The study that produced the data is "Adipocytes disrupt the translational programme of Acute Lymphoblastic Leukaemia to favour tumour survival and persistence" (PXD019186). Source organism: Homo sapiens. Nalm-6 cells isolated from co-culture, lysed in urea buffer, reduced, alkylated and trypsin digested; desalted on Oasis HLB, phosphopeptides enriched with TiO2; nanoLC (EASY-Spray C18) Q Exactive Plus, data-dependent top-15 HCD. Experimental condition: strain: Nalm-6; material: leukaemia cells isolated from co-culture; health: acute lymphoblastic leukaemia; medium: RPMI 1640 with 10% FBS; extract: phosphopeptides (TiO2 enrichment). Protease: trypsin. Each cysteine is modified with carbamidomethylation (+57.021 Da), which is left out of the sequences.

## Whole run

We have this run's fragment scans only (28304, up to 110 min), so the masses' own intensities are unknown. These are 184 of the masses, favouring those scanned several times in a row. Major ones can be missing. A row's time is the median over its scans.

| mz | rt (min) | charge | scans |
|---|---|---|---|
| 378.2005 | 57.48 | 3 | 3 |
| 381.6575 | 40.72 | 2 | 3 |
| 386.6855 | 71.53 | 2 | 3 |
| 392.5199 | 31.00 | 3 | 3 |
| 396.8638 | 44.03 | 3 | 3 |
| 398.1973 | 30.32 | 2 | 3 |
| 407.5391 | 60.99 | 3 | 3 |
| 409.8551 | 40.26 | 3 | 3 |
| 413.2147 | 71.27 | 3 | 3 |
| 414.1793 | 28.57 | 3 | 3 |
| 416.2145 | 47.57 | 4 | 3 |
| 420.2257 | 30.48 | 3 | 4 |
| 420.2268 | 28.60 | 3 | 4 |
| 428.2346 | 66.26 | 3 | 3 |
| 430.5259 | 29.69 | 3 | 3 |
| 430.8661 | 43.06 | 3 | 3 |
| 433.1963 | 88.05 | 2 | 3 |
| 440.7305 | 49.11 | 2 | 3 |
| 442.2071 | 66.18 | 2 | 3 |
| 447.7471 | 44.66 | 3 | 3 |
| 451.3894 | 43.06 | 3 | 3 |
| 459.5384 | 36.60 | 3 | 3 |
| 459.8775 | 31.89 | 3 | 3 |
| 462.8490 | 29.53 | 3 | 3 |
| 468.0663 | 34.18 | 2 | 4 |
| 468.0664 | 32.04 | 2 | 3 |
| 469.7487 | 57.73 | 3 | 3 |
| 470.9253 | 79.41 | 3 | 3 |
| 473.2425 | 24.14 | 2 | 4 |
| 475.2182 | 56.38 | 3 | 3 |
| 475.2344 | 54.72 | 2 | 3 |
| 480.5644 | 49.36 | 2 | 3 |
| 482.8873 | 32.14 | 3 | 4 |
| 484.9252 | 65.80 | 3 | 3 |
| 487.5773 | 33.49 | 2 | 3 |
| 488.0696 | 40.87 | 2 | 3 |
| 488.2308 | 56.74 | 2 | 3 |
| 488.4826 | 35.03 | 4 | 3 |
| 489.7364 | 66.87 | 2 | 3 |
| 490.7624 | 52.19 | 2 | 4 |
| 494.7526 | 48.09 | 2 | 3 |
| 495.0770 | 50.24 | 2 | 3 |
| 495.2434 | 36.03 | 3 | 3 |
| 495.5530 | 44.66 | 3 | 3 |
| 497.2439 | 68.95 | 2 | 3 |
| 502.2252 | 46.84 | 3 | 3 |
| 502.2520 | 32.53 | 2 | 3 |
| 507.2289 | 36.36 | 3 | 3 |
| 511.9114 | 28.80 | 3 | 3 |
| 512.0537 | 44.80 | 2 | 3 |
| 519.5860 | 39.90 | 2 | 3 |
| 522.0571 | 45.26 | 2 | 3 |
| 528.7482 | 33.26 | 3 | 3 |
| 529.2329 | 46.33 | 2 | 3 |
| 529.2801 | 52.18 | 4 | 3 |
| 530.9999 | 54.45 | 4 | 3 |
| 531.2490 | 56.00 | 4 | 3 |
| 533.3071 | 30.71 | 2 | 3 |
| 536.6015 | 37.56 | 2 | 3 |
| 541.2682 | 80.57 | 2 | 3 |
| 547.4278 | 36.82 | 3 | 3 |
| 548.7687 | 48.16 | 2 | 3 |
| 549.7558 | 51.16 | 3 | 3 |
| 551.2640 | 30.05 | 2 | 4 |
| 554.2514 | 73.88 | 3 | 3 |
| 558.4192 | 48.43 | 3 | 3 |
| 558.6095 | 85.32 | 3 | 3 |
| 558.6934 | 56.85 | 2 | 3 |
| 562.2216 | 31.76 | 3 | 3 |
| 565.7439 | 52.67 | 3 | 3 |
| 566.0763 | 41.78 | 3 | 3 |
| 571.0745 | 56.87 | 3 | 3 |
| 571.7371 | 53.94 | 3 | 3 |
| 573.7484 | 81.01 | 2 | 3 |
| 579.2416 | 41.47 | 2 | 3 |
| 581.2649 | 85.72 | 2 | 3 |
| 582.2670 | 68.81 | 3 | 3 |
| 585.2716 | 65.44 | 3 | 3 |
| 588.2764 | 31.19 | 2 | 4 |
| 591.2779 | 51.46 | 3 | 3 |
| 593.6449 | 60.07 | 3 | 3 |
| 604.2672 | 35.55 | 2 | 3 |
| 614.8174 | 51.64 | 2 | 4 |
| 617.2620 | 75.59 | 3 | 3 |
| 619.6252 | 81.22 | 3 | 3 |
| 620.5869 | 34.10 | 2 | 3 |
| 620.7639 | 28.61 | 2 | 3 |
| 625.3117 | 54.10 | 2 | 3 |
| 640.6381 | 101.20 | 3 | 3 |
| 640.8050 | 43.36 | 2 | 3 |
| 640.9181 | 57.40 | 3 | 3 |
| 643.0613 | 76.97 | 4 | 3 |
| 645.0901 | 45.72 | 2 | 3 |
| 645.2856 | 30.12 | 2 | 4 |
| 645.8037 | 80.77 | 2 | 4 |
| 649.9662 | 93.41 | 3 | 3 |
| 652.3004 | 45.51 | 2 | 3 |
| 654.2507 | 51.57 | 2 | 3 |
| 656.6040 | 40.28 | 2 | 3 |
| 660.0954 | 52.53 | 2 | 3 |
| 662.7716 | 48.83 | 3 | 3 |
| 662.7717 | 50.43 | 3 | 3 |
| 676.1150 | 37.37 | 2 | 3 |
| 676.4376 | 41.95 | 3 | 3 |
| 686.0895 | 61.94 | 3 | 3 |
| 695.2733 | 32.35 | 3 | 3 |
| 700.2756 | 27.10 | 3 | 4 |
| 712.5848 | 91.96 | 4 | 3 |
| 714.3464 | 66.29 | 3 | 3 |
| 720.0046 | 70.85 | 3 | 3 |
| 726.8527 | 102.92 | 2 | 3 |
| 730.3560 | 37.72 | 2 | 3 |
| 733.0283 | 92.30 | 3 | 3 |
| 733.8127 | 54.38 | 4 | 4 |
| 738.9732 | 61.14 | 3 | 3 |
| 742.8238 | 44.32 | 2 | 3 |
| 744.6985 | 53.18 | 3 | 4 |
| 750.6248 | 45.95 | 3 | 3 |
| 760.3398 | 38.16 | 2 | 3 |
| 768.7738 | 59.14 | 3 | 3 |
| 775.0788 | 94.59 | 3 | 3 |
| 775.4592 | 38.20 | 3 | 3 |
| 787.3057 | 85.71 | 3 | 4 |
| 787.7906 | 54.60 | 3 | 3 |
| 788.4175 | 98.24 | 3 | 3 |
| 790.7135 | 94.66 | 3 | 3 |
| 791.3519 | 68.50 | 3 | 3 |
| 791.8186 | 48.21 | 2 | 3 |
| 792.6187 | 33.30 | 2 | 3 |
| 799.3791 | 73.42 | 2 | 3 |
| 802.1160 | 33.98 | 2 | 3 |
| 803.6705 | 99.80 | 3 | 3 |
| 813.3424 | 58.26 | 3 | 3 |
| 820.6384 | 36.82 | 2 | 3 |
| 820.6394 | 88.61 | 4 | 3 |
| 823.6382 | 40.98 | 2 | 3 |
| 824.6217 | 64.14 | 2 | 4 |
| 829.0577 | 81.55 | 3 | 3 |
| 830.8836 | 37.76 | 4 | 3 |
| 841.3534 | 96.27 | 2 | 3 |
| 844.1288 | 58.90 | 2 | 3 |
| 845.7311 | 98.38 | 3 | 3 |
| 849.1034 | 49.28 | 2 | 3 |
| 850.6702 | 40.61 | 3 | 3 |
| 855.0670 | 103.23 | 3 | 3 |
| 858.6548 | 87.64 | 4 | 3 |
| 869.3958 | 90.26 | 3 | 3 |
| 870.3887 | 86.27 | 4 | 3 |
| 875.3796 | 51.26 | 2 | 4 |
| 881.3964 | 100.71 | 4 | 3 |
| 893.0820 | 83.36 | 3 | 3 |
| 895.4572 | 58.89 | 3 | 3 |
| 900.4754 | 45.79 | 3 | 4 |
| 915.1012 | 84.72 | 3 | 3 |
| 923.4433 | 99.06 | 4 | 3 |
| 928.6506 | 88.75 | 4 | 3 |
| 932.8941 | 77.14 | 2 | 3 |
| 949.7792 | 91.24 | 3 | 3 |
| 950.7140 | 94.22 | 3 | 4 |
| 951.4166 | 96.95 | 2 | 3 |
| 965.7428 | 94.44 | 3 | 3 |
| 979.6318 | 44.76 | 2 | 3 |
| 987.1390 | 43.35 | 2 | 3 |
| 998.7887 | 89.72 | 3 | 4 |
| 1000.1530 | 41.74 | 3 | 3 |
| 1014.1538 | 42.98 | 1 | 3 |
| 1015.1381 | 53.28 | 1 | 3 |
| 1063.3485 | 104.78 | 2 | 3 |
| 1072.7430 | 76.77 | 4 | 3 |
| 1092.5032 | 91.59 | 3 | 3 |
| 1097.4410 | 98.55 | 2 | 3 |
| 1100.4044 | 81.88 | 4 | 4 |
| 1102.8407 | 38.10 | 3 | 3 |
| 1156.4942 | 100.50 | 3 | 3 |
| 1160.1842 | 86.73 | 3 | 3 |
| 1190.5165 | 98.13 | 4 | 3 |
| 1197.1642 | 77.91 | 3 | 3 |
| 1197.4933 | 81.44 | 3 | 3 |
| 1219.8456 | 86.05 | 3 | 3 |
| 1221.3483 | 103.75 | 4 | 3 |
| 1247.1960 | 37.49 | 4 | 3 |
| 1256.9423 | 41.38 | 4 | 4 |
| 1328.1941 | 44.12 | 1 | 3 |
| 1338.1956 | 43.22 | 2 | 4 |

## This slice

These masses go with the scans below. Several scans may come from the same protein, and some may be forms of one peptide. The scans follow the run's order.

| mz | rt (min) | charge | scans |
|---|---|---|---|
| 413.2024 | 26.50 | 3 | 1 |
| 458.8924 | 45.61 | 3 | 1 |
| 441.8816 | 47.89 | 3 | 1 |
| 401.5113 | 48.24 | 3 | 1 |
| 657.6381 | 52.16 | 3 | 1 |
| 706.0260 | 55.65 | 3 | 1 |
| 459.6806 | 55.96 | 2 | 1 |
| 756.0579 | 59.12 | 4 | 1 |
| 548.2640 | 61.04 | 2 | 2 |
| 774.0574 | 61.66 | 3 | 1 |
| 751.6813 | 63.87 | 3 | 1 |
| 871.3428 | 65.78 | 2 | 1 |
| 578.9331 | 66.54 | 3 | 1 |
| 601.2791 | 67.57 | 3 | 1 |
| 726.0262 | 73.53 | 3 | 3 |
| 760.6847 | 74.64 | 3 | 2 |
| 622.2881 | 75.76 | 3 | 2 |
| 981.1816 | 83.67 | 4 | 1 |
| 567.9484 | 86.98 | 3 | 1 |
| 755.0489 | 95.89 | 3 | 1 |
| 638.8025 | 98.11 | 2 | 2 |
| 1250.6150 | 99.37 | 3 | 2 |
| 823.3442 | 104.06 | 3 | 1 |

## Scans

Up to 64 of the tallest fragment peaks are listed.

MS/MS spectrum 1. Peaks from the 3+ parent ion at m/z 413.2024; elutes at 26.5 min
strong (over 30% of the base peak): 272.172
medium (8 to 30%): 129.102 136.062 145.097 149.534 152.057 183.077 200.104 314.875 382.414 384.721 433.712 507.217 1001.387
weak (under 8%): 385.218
Peptide matches:
#1 AQTAPTKTS[+79.9663]PR (0.75)
#2 AQTAPT[+79.9663]KTSPR (0.10)
#3 something else (0.15)
The fragments leave the site open.
Protein: E3 ubiquitin-protein ligase TRIP12 (TRIP12, Q14669)
Peak annotations, assuming the first: y2 = 272.172; y7++ = 433.712; b2 = 200.104; y7-H3PO4++ = 384.721; b2-NH3 = 183.077

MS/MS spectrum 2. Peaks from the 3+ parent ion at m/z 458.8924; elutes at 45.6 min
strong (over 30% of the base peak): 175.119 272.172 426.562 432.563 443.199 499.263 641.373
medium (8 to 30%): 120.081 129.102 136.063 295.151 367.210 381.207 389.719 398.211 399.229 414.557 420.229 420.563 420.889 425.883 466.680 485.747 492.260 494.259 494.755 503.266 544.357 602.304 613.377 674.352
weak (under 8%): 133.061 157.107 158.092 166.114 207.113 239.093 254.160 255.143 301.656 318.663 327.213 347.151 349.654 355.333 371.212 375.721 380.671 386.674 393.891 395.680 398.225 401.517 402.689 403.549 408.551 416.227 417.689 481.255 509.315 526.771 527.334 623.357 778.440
Peptide matches:
#1 RGLLSNHTGS[+79.9663]PR (0.80)
#2 RGLLSNHT[+79.9663]GSPR (0.15)
The fragments leave the site open.
Protein: Chromatin assembly factor 1 subunit A (CHAF1A, Q13111)
Peak annotations, assuming the first: y1 = 175.119; y2 = 272.172; b3 = 327.213; b5 = 527.334; b6 = 641.373; b7 = 778.440; b7++ = 389.719; y1-H2O = 157.107; y1-NH3 = 158.092; y2-H2O = 254.160; y2-NH3 = 255.143; y4-H3PO4 = 398.211; y5-H3PO4 = 499.263; y6-H3PO4++ = 318.663; b5-H2O = 509.315; b6-H2O = 623.357; b7-NH3++ = 381.207; b10-H3PO4++ = 503.266; a6 = 613.377

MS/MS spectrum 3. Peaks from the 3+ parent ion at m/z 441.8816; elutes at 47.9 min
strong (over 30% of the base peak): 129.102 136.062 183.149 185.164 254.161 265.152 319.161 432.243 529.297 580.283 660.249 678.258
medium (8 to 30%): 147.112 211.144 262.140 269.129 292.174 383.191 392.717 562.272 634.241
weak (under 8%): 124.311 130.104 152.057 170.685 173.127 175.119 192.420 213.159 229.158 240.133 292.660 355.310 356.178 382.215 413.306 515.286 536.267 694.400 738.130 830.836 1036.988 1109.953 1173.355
Peptide matches:
#1 RPSS[+79.9663]TSVPLGDK (0.35)
#2 RPS[+79.9663]STSVPLGDK (0.25)
#3 RPSST[+79.9663]SVPLGDK (0.25)
#4 RPSSTS[+79.9663]VPLGDK (0.15)
The fragments leave the site open.
Protein: Nuclear distribution protein nudE homolog 1 (NDE1, Q9NXR1)
Peak annotations, assuming the first: y1 = 147.112; y2 = 262.140; y3 = 319.161; y4 = 432.243; y5 = 529.297; y5++ = 265.152; b2 = 254.161; y1-H2O = 129.102; b6-H2O = 678.258; internal PL-CO = 183.149; internal PL = 211.144; internal PLGD = 383.191; y1-H2O M+1 = 130.104

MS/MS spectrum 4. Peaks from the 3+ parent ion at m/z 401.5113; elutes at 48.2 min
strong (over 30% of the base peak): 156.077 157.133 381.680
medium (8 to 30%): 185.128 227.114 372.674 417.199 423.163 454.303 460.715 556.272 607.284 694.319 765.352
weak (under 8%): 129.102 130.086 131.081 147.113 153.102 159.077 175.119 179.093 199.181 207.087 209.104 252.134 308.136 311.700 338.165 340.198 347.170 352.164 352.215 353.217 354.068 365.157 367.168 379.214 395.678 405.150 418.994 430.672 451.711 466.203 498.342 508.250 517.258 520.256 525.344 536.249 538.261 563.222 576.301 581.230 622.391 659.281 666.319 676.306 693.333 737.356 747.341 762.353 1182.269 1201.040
Peptide matches:
#1 ALSAS[+79.9663]HTDLAH (0.98)
Protein: Isoform J of Kinesin light chain 1 (KLC1, Q07866-4) (or a close relative)
Peak annotations: y1 = 156.077; y2 = 227.114; y3 = 340.198; y5 = 556.272; y6 = 693.333; y6++ = 347.170; y7++ = 430.672; b2 = 185.128; y2-H2O = 209.104; y5-H2O = 538.261; y6-H2O++ = 338.165; y7-H3PO4 = 762.353; y7-H3PO4++ = 381.680; y8-H3PO4++ = 417.199; y9-H3PO4++ = 460.715; y10-H3PO4++ = 517.258; b8-H3PO4 = 765.352; b8-H2O++ = 423.163; a2 = 157.133; internal SA-CO = 131.081; internal SA = 159.077

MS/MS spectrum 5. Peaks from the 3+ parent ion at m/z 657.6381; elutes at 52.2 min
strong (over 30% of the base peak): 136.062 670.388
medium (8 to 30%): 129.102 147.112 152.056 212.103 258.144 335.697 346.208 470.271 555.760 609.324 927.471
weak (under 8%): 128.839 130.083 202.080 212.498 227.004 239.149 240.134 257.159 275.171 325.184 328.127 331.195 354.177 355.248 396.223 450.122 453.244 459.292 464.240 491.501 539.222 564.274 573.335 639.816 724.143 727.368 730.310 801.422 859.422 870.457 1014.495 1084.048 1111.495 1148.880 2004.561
Peptide matches:
#1 KQNVSTSNSGS[+79.9663]MPNLAQK (0.95)
Protein: FERM domain-containing protein 4B (FRMD4B, Q9Y2L6)
Peak annotations: y1 = 147.112; y2 = 275.171; y3 = 346.208; y4 = 459.292; y5 = 573.335; y6 = 670.388; y6++ = 335.697; y7 = 801.422; b2 = 257.159; b4 = 470.271; b8 = 859.422; y1-H2O = 129.102; y2-NH3 = 258.144; y9-H3PO4 = 927.471; y9-H3PO4++ = 464.240; y10-H3PO4 = 1014.495; b2-H2O = 239.149; b2-NH3 = 240.134; b3-NH3 = 354.177; b4-NH3 = 453.244; b7-H2O = 727.368; internal SN = 202.080; internal PN = 212.103; internal PNL = 325.184; internal PNLA = 396.223

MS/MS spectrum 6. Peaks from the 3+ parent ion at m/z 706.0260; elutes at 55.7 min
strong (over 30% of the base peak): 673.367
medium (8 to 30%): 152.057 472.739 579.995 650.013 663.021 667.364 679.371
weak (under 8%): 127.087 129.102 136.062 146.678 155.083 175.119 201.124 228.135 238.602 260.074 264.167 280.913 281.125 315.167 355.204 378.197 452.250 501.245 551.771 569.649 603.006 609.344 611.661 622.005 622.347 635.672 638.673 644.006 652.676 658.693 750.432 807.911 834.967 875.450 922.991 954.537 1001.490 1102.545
Peptide matches: not identified

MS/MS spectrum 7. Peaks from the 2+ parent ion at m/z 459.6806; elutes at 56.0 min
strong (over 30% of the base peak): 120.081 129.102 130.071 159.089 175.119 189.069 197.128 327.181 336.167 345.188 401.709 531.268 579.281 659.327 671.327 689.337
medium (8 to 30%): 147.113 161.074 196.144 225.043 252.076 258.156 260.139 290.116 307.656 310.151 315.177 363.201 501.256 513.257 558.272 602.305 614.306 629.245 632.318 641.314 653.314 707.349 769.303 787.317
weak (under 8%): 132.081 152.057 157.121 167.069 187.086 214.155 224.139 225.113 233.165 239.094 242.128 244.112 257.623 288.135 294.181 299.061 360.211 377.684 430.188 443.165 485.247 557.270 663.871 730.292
Peptide matches:
#1 MGTWST[+79.9663]R (0.95)
Protein: B-lymphocyte antigen CD19 (CD19, P15391)
Peak annotations: y1 = 175.119; y3 = 443.165; y4 = 629.245; y5 = 730.292; y6 = 787.317; b2 = 189.069; b3 = 290.116; y2-H3PO4 = 258.156; y3-H3PO4 = 345.188; y4-H3PO4 = 531.268; y5-H3PO4 = 632.318; y6-H3PO4 = 689.337; y6-H2O = 769.303; a2 = 161.074; imm. W = 159.089

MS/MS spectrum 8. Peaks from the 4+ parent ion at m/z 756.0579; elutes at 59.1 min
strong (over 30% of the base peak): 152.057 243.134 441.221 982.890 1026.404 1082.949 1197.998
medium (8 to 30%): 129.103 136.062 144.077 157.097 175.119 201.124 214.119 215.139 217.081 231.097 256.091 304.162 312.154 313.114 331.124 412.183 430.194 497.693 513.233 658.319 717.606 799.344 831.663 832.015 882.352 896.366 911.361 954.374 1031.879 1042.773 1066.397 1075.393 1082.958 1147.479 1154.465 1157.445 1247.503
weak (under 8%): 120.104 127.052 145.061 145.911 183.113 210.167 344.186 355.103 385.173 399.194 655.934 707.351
Peptide matches:
#1 VGGSEVTELSGSGHDSSYYDDRS[+79.9663]DHER (0.50)
#2 VGGSEVTELSGSGHDS[+79.9663]SYYDDRSDHER (0.20)
#3 VGGSEVTELSGSGHDSS[+79.9663]YYDDRSDHER (0.20)
#4 VGGSEVTELSGS[+79.9663]GHDSSYYDDRSDHER (0.05)
The fragments leave the site open.
Protein: Bromodomain-containing protein 9 (BRD9, Q9H8M2)
Peak annotations, assuming the first: y1 = 175.119; y2 = 304.162; y3 = 441.221; y7++ = 497.693; y17++ = 1031.879; y18++ = 1075.393; y21+++ = 831.663; b2 = 157.097; b3 = 214.119; b5 = 430.194; y14-H3PO4++ = 882.352; y16-H3PO4++ = 954.374; y17-H3PO4++ = 982.890; y18-H3PO4++ = 1026.404; y18-H2O++ = 1066.397; y19-H3PO4++ = 1082.949; y20-H3PO4++ = 1147.479; y21-H3PO4++ = 1197.998; b5-H2O = 412.183; a2 = 129.103; internal GS-H2O = 127.052; internal GS = 145.061; internal VT-H2O = 183.113; internal VT = 201.124; internal EL-CO = 215.139; internal SE = 217.081; internal TE = 231.097; internal EL = 243.134; internal GGSE = 331.124

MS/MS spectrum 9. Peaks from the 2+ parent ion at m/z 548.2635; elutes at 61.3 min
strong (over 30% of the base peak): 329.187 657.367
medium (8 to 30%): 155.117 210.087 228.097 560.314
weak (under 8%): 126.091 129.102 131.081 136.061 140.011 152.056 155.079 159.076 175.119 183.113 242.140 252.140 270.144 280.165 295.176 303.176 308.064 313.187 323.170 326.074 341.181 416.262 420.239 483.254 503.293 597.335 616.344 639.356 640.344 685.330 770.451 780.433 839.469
Peptide matches:
#1 ASS[+79.9663]LPGSLQR (0.98)
Protein: CLIP-associating protein 2 (CLASP2, O75122)
Peak annotations: y1 = 175.119; y2 = 303.176; y3 = 416.262; y4 = 503.293; y5 = 560.314; y6 = 657.367; y6++ = 329.187; y7 = 770.451; b2 = 159.076; b3 = 326.074; y6-H2O = 639.356; y6-NH3 = 640.344; y8-H3PO4 = 839.469; y8-H3PO4++ = 420.239; b3-H3PO4 = 228.097; b3-H2O = 308.064; b4-H3PO4 = 341.181; a2 = 131.081; internal PG = 155.079; internal PGSLQ = 483.254

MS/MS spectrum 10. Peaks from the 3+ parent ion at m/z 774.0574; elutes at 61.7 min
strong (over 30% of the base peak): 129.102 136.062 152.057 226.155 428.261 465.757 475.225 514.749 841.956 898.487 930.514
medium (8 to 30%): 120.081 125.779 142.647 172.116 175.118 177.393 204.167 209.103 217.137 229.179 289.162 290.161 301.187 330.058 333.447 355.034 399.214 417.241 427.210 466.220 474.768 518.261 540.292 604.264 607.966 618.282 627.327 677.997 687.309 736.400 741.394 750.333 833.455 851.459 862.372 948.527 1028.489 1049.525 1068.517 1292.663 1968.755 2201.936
Peptide matches:
#1 FAAHISPAQGSPKPPPAAS[+79.9663]PGVR (0.90)
Protein: Transcription factor EB (TFEB, P19484)
Peak annotations: y1 = 175.118; y4 = 428.261; y9++ = 466.220; y10 = 1028.489; y10++ = 514.749; b4 = 427.210; b5 = 540.292; b6 = 627.327; b13 = 1292.663; y8-H3PO4 = 736.400; y9-H3PO4 = 833.455; y9-H3PO4++ = 417.241; y10-H3PO4 = 930.514; y10-H3PO4++ = 465.757; y18-H3PO4++ = 841.956; y19-H3PO4++ = 898.487; b11-H2O = 1049.525; a4 = 399.214; precursor-H3PO4+++ = 741.394; internal AH = 209.103; internal PK = 226.155; imm. F = 120.081

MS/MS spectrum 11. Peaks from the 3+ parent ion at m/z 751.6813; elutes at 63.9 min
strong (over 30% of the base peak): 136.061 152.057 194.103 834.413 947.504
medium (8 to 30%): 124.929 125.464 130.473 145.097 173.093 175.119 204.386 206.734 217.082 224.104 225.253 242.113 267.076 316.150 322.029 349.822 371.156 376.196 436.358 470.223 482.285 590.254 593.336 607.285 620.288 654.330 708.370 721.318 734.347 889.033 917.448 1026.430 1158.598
Peptide matches:
#1 ATSEVPGSQAS[+79.9663]PNPVPGDGLHR (0.80)
#2 ATSEVPGS[+79.9663]QASPNPVPGDGLHR (0.10)
The fragments leave the site open.
Protein: Target of EGR1 protein 1 (TOE1, Q96GM8)
Peak annotations, assuming the first: y1 = 175.119; y4 = 482.285; y6 = 654.330; y7++ = 376.196; y9 = 947.504; y11 = 1158.598; b2 = 173.093; y17-H3PO4++ = 834.413; b3-H2O = 242.113; b4-H2O = 371.156; b5-H2O = 470.223; a2 = 145.097; internal SE = 217.082; internal SEV = 316.150

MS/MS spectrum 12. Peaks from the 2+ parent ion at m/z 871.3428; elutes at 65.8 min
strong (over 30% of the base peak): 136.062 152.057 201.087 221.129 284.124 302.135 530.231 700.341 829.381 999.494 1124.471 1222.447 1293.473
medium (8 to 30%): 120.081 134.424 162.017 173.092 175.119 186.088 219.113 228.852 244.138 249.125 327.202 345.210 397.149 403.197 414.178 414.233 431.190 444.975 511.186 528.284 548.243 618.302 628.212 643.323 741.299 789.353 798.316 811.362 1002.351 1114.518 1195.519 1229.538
Peptide matches:
#1 AETFAGYDCTNS[+79.9663]PTK (0.95)
Protein: Rho guanine nucleotide exchange factor 18 (ARHGEF18, Q6ZSZ5)
Peak annotations: y3 = 345.210; y8 = 1002.351; y10 = 1222.447; y11 = 1293.473; b2 = 201.087; b3 = 302.135; y3-H2O = 327.202; y4-H3PO4 = 414.233; y5-H3PO4 = 528.284; y7-H3PO4 = 789.353; y10-H3PO4 = 1124.471; y11-H3PO4 = 1195.519; b3-H2O = 284.124; b4-H2O = 431.190; a2 = 173.092; imm. F = 120.081

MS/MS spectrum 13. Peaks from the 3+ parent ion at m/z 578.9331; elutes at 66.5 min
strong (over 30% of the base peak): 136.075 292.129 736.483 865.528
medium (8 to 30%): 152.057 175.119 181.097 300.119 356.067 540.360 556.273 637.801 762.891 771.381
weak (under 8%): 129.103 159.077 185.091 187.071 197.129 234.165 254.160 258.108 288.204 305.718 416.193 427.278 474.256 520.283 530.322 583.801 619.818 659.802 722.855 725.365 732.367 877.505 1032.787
Peptide matches: no reliable match

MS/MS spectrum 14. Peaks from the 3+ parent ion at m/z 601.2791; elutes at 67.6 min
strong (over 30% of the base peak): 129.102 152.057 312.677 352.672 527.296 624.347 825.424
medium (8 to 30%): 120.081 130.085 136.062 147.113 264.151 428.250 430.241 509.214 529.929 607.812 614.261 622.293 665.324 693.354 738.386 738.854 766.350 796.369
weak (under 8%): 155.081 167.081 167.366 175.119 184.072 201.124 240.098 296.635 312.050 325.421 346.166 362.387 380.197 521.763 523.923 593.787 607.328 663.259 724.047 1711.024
Peptide matches:
#1 NS[+79.9663]PNNISGISNPPGTPR (0.98)
Protein: Single-stranded DNA-binding protein 3 (SSBP3, Q9BWW4)
Peak annotations: y1 = 175.119; y4 = 430.241; y5 = 527.296; y5++ = 264.151; y6 = 624.347; y6++ = 312.677; y7 = 738.386; y8 = 825.424; b2-H3PO4 = 184.072; b5-H3PO4 = 509.214; b6-H3PO4 = 622.293; b8-H3PO4 = 766.350; internal PG = 155.081; internal IS = 201.124

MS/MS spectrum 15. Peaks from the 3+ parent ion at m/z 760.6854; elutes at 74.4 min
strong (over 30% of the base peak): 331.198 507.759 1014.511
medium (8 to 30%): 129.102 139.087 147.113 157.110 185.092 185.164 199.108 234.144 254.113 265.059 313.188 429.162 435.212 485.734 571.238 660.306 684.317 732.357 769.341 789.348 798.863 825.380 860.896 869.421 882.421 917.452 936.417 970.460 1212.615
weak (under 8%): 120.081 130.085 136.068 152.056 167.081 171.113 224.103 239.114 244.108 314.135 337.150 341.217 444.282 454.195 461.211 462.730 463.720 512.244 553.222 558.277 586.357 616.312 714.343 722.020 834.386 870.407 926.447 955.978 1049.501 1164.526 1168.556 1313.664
Peptide matches:
#1 S[+79.9663]PSTTYLHTPTPSEDAAIPSK (0.55)
#2 SPSTT[+79.9663]YLHTPTPSEDAAIPSK (0.25)
#3 SPST[+79.9663]TYLHTPTPSEDAAIPSK (0.15)
#4 SPS[+79.9663]TTYLHTPTPSEDAAIPSK (0.05)
The fragments leave the site open.
Protein: Chromatin assembly factor 1 subunit A (CHAF1A, Q13111)
Peak annotations, assuming the first: y1 = 147.113; y2 = 234.144; y3 = 331.198; y4 = 444.282; y6 = 586.357; y9 = 917.452; y10 = 1014.511; y10++ = 507.759; y11++ = 558.277; y12 = 1212.615; y13 = 1313.664; b2 = 265.059; y1-H2O = 129.102; y1-NH3 = 130.085; y3-H2O = 313.188; y18-H2O++ = 955.978; b2-H3PO4 = 167.081; b3-H3PO4 = 254.113; b7-H3PO4 = 732.357; b8-H3PO4 = 869.421; b8-H3PO4++ = 435.212; b9-H3PO4 = 970.460; b9-H3PO4++ = 485.734; b11-H3PO4 = 1168.556; b15-H3PO4++ = 798.863; b16-H3PO4++ = 834.386; b18-H3PO4++ = 926.447; internal TP-CO = 171.113; internal PS = 185.092; internal TP = 199.108; internal HT = 239.114; internal PSE = 314.135; internal PSED = 429.162; internal PSEDAA = 571.238

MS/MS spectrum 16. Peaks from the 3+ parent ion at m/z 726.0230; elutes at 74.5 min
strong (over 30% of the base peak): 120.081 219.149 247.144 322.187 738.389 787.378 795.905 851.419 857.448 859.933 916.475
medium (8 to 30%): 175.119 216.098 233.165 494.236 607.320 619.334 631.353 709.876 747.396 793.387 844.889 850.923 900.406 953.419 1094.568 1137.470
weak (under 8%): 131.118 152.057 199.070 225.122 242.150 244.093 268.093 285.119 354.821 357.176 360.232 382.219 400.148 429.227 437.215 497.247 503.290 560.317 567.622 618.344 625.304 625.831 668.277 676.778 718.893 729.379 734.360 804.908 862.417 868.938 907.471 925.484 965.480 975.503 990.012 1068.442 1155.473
Peptide matches:
#1 VFLQDGPARPAS[+79.9663]PEAGNTLR (0.99)
Protein: Anaphase-promoting complex subunit 2 (ANAPC2, Q9UJX6)
Peak annotations: y1 = 175.119; y4 = 503.290; y5 = 560.317; y6 = 631.353; y8 = 857.448; y8++ = 429.227; y15++ = 787.378; y16++ = 844.889; b2 = 247.144; b3 = 360.232; y11-H3PO4 = 1094.568; y12-H3PO4++ = 625.831; y14-H3PO4++ = 709.876; y15-H3PO4++ = 738.389; y16-H3PO4++ = 795.905; y17-H3PO4++ = 859.933; y17-NH3++ = 900.406; y18-H3PO4++ = 916.475; y19-H3PO4++ = 990.012; a2 = 219.149; internal NT = 216.098; internal LQ = 242.150; internal QD = 244.093; internal LQD = 357.176; internal GPAR = 382.219; imm. F = 120.081

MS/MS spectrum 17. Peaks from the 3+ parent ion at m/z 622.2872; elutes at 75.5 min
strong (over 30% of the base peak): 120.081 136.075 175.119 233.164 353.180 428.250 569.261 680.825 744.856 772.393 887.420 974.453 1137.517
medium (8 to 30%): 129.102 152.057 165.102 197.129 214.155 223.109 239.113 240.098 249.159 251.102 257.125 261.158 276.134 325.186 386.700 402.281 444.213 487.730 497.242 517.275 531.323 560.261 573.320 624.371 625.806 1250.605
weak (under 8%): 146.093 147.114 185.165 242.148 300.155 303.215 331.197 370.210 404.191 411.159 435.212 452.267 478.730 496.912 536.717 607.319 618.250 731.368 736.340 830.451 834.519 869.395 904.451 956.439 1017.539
Peptide matches:
#1 LFQQIYSDGS[+79.9663]DEVKR (0.99)
Protein: Protein SGT1 homolog (SUGT1, Q9Y2Z0)
Peak annotations: y1 = 175.119; y2 = 303.215; y3 = 402.281; y4 = 531.323; y9++ = 536.717; y10++ = 618.250; b2 = 261.158; b4 = 517.275; y7-H3PO4 = 772.393; y7-H3PO4++ = 386.700; y8-H3PO4 = 887.420; y8-H3PO4++ = 444.213; y9-H3PO4 = 974.453; y9-H3PO4++ = 487.730; y10-H3PO4 = 1137.517; y10-H3PO4++ = 569.261; y11-H3PO4 = 1250.605; y11-H3PO4++ = 625.806; a2 = 233.164; internal QI-CO = 214.155; internal YS-CO = 223.109; internal QI = 242.148; internal YS = 251.102; internal QQ = 257.125; internal FQ = 276.134; internal QQI = 370.210; internal FQQ = 404.191; imm. F = 120.081; imm. Y = 136.075

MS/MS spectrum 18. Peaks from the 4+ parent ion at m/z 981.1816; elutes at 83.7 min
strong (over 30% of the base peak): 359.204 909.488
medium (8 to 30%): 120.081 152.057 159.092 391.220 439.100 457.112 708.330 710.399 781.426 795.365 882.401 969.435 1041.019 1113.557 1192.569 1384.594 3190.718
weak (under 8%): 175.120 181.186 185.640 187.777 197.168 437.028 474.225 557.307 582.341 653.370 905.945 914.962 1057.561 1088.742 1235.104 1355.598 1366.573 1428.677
Peptide matches:
#1 GRPASLAGAQFGGS[+79.9663]GLEDRPSSGSWGSGDQSSSSFDPSR (0.25)
#2 GRPASLAGAQFGGSGLEDRPS[+79.9663]SGSWGSGDQSSSSFDPSR (0.25)
#3 GRPASLAGAQFGGSGLEDRPSS[+79.9663]GSWGSGDQSSSSFDPSR (0.20)
#4 GRPASLAGAQFGGSGLEDRPSSGS[+79.9663]WGSGDQSSSSFDPSR (0.10)
#5 something else (0.20)
The fragments leave the site open.
Protein: Isoform E47 of Transcription factor E2-alpha (TCF3, P15923-2) (or a close relative), if the peptide is right
Peak annotations, assuming the first: y1 = 175.120; y3 = 359.204; y4 = 474.225; y6 = 708.330; y7 = 795.365; y8 = 882.401; y9 = 969.435; b6 = 582.341; b7 = 653.370; b8 = 710.399; b9 = 781.426; b9++ = 391.220; b10 = 909.488; b28++ = 1355.598; y28-H3PO4++ = 1384.594; b22-H3PO4++ = 1041.019; imm. F = 120.081; imm. W = 159.092

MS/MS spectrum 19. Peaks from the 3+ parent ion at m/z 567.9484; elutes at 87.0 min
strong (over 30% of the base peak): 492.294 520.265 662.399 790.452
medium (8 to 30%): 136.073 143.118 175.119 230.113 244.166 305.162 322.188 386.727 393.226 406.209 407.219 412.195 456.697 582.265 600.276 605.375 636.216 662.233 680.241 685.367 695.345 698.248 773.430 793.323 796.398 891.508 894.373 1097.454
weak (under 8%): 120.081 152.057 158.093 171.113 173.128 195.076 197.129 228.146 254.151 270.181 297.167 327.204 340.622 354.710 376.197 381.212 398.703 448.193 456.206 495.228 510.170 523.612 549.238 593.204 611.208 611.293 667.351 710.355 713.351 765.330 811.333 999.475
Peptide matches:
#1 RAS[+79.9663]DTSLTQGIVAFR (0.99)
Protein: Serine/threonine-protein kinase SIK2 (SIK2, Q9H0K1)
Peak annotations: y1 = 175.119; y2 = 322.188; y3 = 393.226; y4 = 492.294; y5 = 605.375; y6 = 662.399; y7 = 790.452; y8 = 891.508; b2 = 228.146; b4 = 510.170; b5 = 611.208; b6 = 698.248; b7 = 811.333; b8++ = 456.697; b10 = 1097.454; b10++ = 549.238; y1-NH3 = 158.093; y2-NH3 = 305.162; y3-NH3 = 376.197; y7-NH3 = 773.430; b3-H3PO4 = 297.167; b4-H3PO4 = 412.195; b5-H2O = 593.204; b6-H3PO4 = 600.276; b6-H2O = 680.241; b6-H2O++ = 340.622; b7-H3PO4 = 713.351; b7-H2O = 793.323; b8-H2O = 894.373; b10-H3PO4 = 999.475; internal GI-CO = 143.118; internal GI = 171.113; internal TQ = 230.113; internal GIV = 270.181; imm. F = 120.081

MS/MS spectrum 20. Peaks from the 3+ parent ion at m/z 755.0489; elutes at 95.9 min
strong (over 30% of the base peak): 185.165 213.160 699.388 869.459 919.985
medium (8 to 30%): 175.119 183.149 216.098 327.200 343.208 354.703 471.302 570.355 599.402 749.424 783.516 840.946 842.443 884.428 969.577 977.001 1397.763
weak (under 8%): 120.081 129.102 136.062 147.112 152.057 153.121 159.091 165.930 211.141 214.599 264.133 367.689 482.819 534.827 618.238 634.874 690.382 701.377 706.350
Peptide matches:
#1 VLNTGS[+79.9663]DVEEAVADALKKPAR (0.99)
Protein: CLIP-associating protein 2 (CLASP2, O75122)
Peak annotations: y1 = 175.119; y3 = 343.208; y4 = 471.302; y5 = 599.402; y7 = 783.516; y9 = 969.577; y10++ = 534.827; y11++ = 570.355; y12++ = 634.874; y13 = 1397.763; y13++ = 699.388; b2 = 213.160; b3 = 327.200; y13-H2O++ = 690.382; y16-H3PO4++ = 840.946; y17-H3PO4++ = 869.459; y18-H3PO4++ = 919.985; y19-H3PO4++ = 977.001; a2 = 185.165; internal NT = 216.098

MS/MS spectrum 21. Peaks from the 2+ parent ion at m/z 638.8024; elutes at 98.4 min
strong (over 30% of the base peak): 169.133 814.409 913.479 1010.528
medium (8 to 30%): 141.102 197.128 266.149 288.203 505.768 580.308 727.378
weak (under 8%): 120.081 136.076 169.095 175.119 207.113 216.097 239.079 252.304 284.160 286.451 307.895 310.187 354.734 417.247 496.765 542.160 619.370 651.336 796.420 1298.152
Peptide matches:
#1 S[+79.9663]VPVSFYEIR (0.99)
Protein: Rho guanine nucleotide exchange factor 18 (ARHGEF18, Q6ZSZ5)
Peak annotations: y1 = 175.119; y2 = 288.203; y3 = 417.247; y4 = 580.308; y5 = 727.378; y6 = 814.409; y7 = 913.479; y8 = 1010.528; y8++ = 505.768; y8-H2O++ = 496.765; b2-H3PO4 = 169.095; b3-H3PO4 = 266.149; a2 = 239.079; internal VP-CO = 169.133; internal VP = 197.128; internal PVS = 284.160; imm. F = 120.081; imm. Y = 136.076

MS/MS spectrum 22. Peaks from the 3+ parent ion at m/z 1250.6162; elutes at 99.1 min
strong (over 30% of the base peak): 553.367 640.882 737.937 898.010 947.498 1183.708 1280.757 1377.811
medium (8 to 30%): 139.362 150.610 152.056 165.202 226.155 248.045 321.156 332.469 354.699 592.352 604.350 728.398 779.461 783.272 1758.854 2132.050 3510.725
Peptide matches:
#1 KPSKYPLCSADAAVSTT[+79.9663]PPGS[+79.9663]PPPPPPLPEPPVLK (0.30)
#2 KPSKYPLCSADAAVS[+79.9663]TTPPGS[+79.9663]PPPPPPLPEPPVLK (0.25)
#3 KPSKYPLCS[+79.9663]ADAAVSTTPPGS[+79.9663]PPPPPPLPEPPVLK (0.15)
#4 KPSKYPLCSADAAVST[+79.9663]TPPGS[+79.9663]PPPPPPLPEPPVLK (0.10)
#5 something else (0.20)
The fragments leave the site open.
Protein: Death-inducer obliterator 1 (DIDO1, Q9BTC0), if the peptide is right
Peak annotations, assuming the first: y5 = 553.367; y7 = 779.461; y11 = 1183.708; y11++ = 592.352; y12 = 1280.757; y12++ = 640.882; y13 = 1377.811; y14++ = 737.937; b2 = 226.155; b5 = 604.350; y18-H3PO4++ = 898.010

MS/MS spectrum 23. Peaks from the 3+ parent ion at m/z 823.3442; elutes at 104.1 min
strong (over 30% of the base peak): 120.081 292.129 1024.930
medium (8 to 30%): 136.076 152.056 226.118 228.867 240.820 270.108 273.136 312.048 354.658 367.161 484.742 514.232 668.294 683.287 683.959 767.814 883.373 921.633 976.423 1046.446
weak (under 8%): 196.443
Peptide matches:
#1 SGFEPPGDFPFEDYSQHIY[+79.9663]R (0.85)
#2 something else (0.15)
Protein: Formin-binding protein 1-like (FNBP1L, Q5T0N5)
Peak annotations: y4 = 668.294; y6 = 883.373; y7 = 1046.446; y11++ = 767.814; b3 = 292.129; internal PGD = 270.108; internal PPGD = 367.161; internal PPGDF = 514.232; imm. F = 120.081; imm. Y = 136.076

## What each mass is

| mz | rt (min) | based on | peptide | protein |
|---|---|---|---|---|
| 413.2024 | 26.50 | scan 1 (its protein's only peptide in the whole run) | AQTAPTKTS[+79.9663]PR (site uncertain) | TRIP12 (rests on one peptide) |
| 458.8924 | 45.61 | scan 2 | RGLLSNHTGS[+79.9663]PR (site uncertain) | CHAF1A |
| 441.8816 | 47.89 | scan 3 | RPSS[+79.9663]TSVPLGDK (site uncertain) | NDE1 |
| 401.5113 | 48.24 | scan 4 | ALSAS[+79.9663]HTDLAH | KLC1 (or a close relative) |
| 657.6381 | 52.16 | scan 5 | KQNVSTSNSGS[+79.9663]MPNLAQK | FRMD4B |
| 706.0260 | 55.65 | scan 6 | not assigned | - |
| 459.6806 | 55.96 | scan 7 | MGTWST[+79.9663]R | CD19 |
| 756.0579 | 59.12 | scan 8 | VGGSEVTELSGSGHDSSYYDDRS[+79.9663]DHER (site uncertain) | BRD9 |
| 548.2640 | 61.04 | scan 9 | ASS[+79.9663]LPGSLQR | CLASP2 |
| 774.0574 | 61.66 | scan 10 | FAAHISPAQGSPKPPPAAS[+79.9663]PGVR | TFEB |
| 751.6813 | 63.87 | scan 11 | ATSEVPGSQAS[+79.9663]PNPVPGDGLHR (site uncertain) | TOE1 |
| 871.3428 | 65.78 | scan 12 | AETFAGYDCTNS[+79.9663]PTK | ARHGEF18 |
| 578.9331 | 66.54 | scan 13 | not assigned | - |
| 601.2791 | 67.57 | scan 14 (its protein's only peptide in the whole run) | NS[+79.9663]PNNISGISNPPGTPR | SSBP3 (rests on one peptide) |
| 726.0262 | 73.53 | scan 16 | VFLQDGPARPAS[+79.9663]PEAGNTLR | ANAPC2 |
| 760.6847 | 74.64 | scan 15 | S[+79.9663]PSTTYLHTPTPSEDAAIPSK (site uncertain) | CHAF1A |
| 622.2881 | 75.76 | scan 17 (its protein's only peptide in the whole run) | LFQQIYSDGS[+79.9663]DEVKR | SUGT1 (rests on one peptide) |
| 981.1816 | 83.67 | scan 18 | GRPASLAGAQFGGS[+79.9663]GLEDRPSSGSWGSGDQSSSSFDPSR (only a guess) | TCF3 (or a close relative), if the peptide is right |
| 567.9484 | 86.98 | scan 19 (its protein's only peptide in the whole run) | RAS[+79.9663]DTSLTQGIVAFR | SIK2 (rests on one peptide) |
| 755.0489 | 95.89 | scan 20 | VLNTGS[+79.9663]DVEEAVADALKKPAR | CLASP2 |
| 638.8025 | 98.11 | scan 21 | S[+79.9663]VPVSFYEIR | ARHGEF18 |
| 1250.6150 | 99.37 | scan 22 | KPSKYPLCSADAAVSTT[+79.9663]PPGS[+79.9663]PPPPPPLPEPPVLK (only a guess) | DIDO1, if the peptide is right |
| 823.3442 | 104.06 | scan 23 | SGFEPPGDFPFEDYSQHIY[+79.9663]R | FNBP1L |

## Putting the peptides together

- Scans 2 and 15: 2 peptides of Chromatin assembly factor 1 subunit A (CHAF1A, Q13111). These scans cover residues 763-795 of its 956 residues.
- Scans 9 and 20: 2 peptides of CLIP-associating protein 2 (CLASP2, O75122). These scans cover residues 358-367 and 591-611 of its 1294 residues.
- Scans 12 and 21: 2 peptides of Rho guanine nucleotide exchange factor 18 (ARHGEF18, Q6ZSZ5). These scans cover residues 155-164 and 910-924 of its 1361 residues.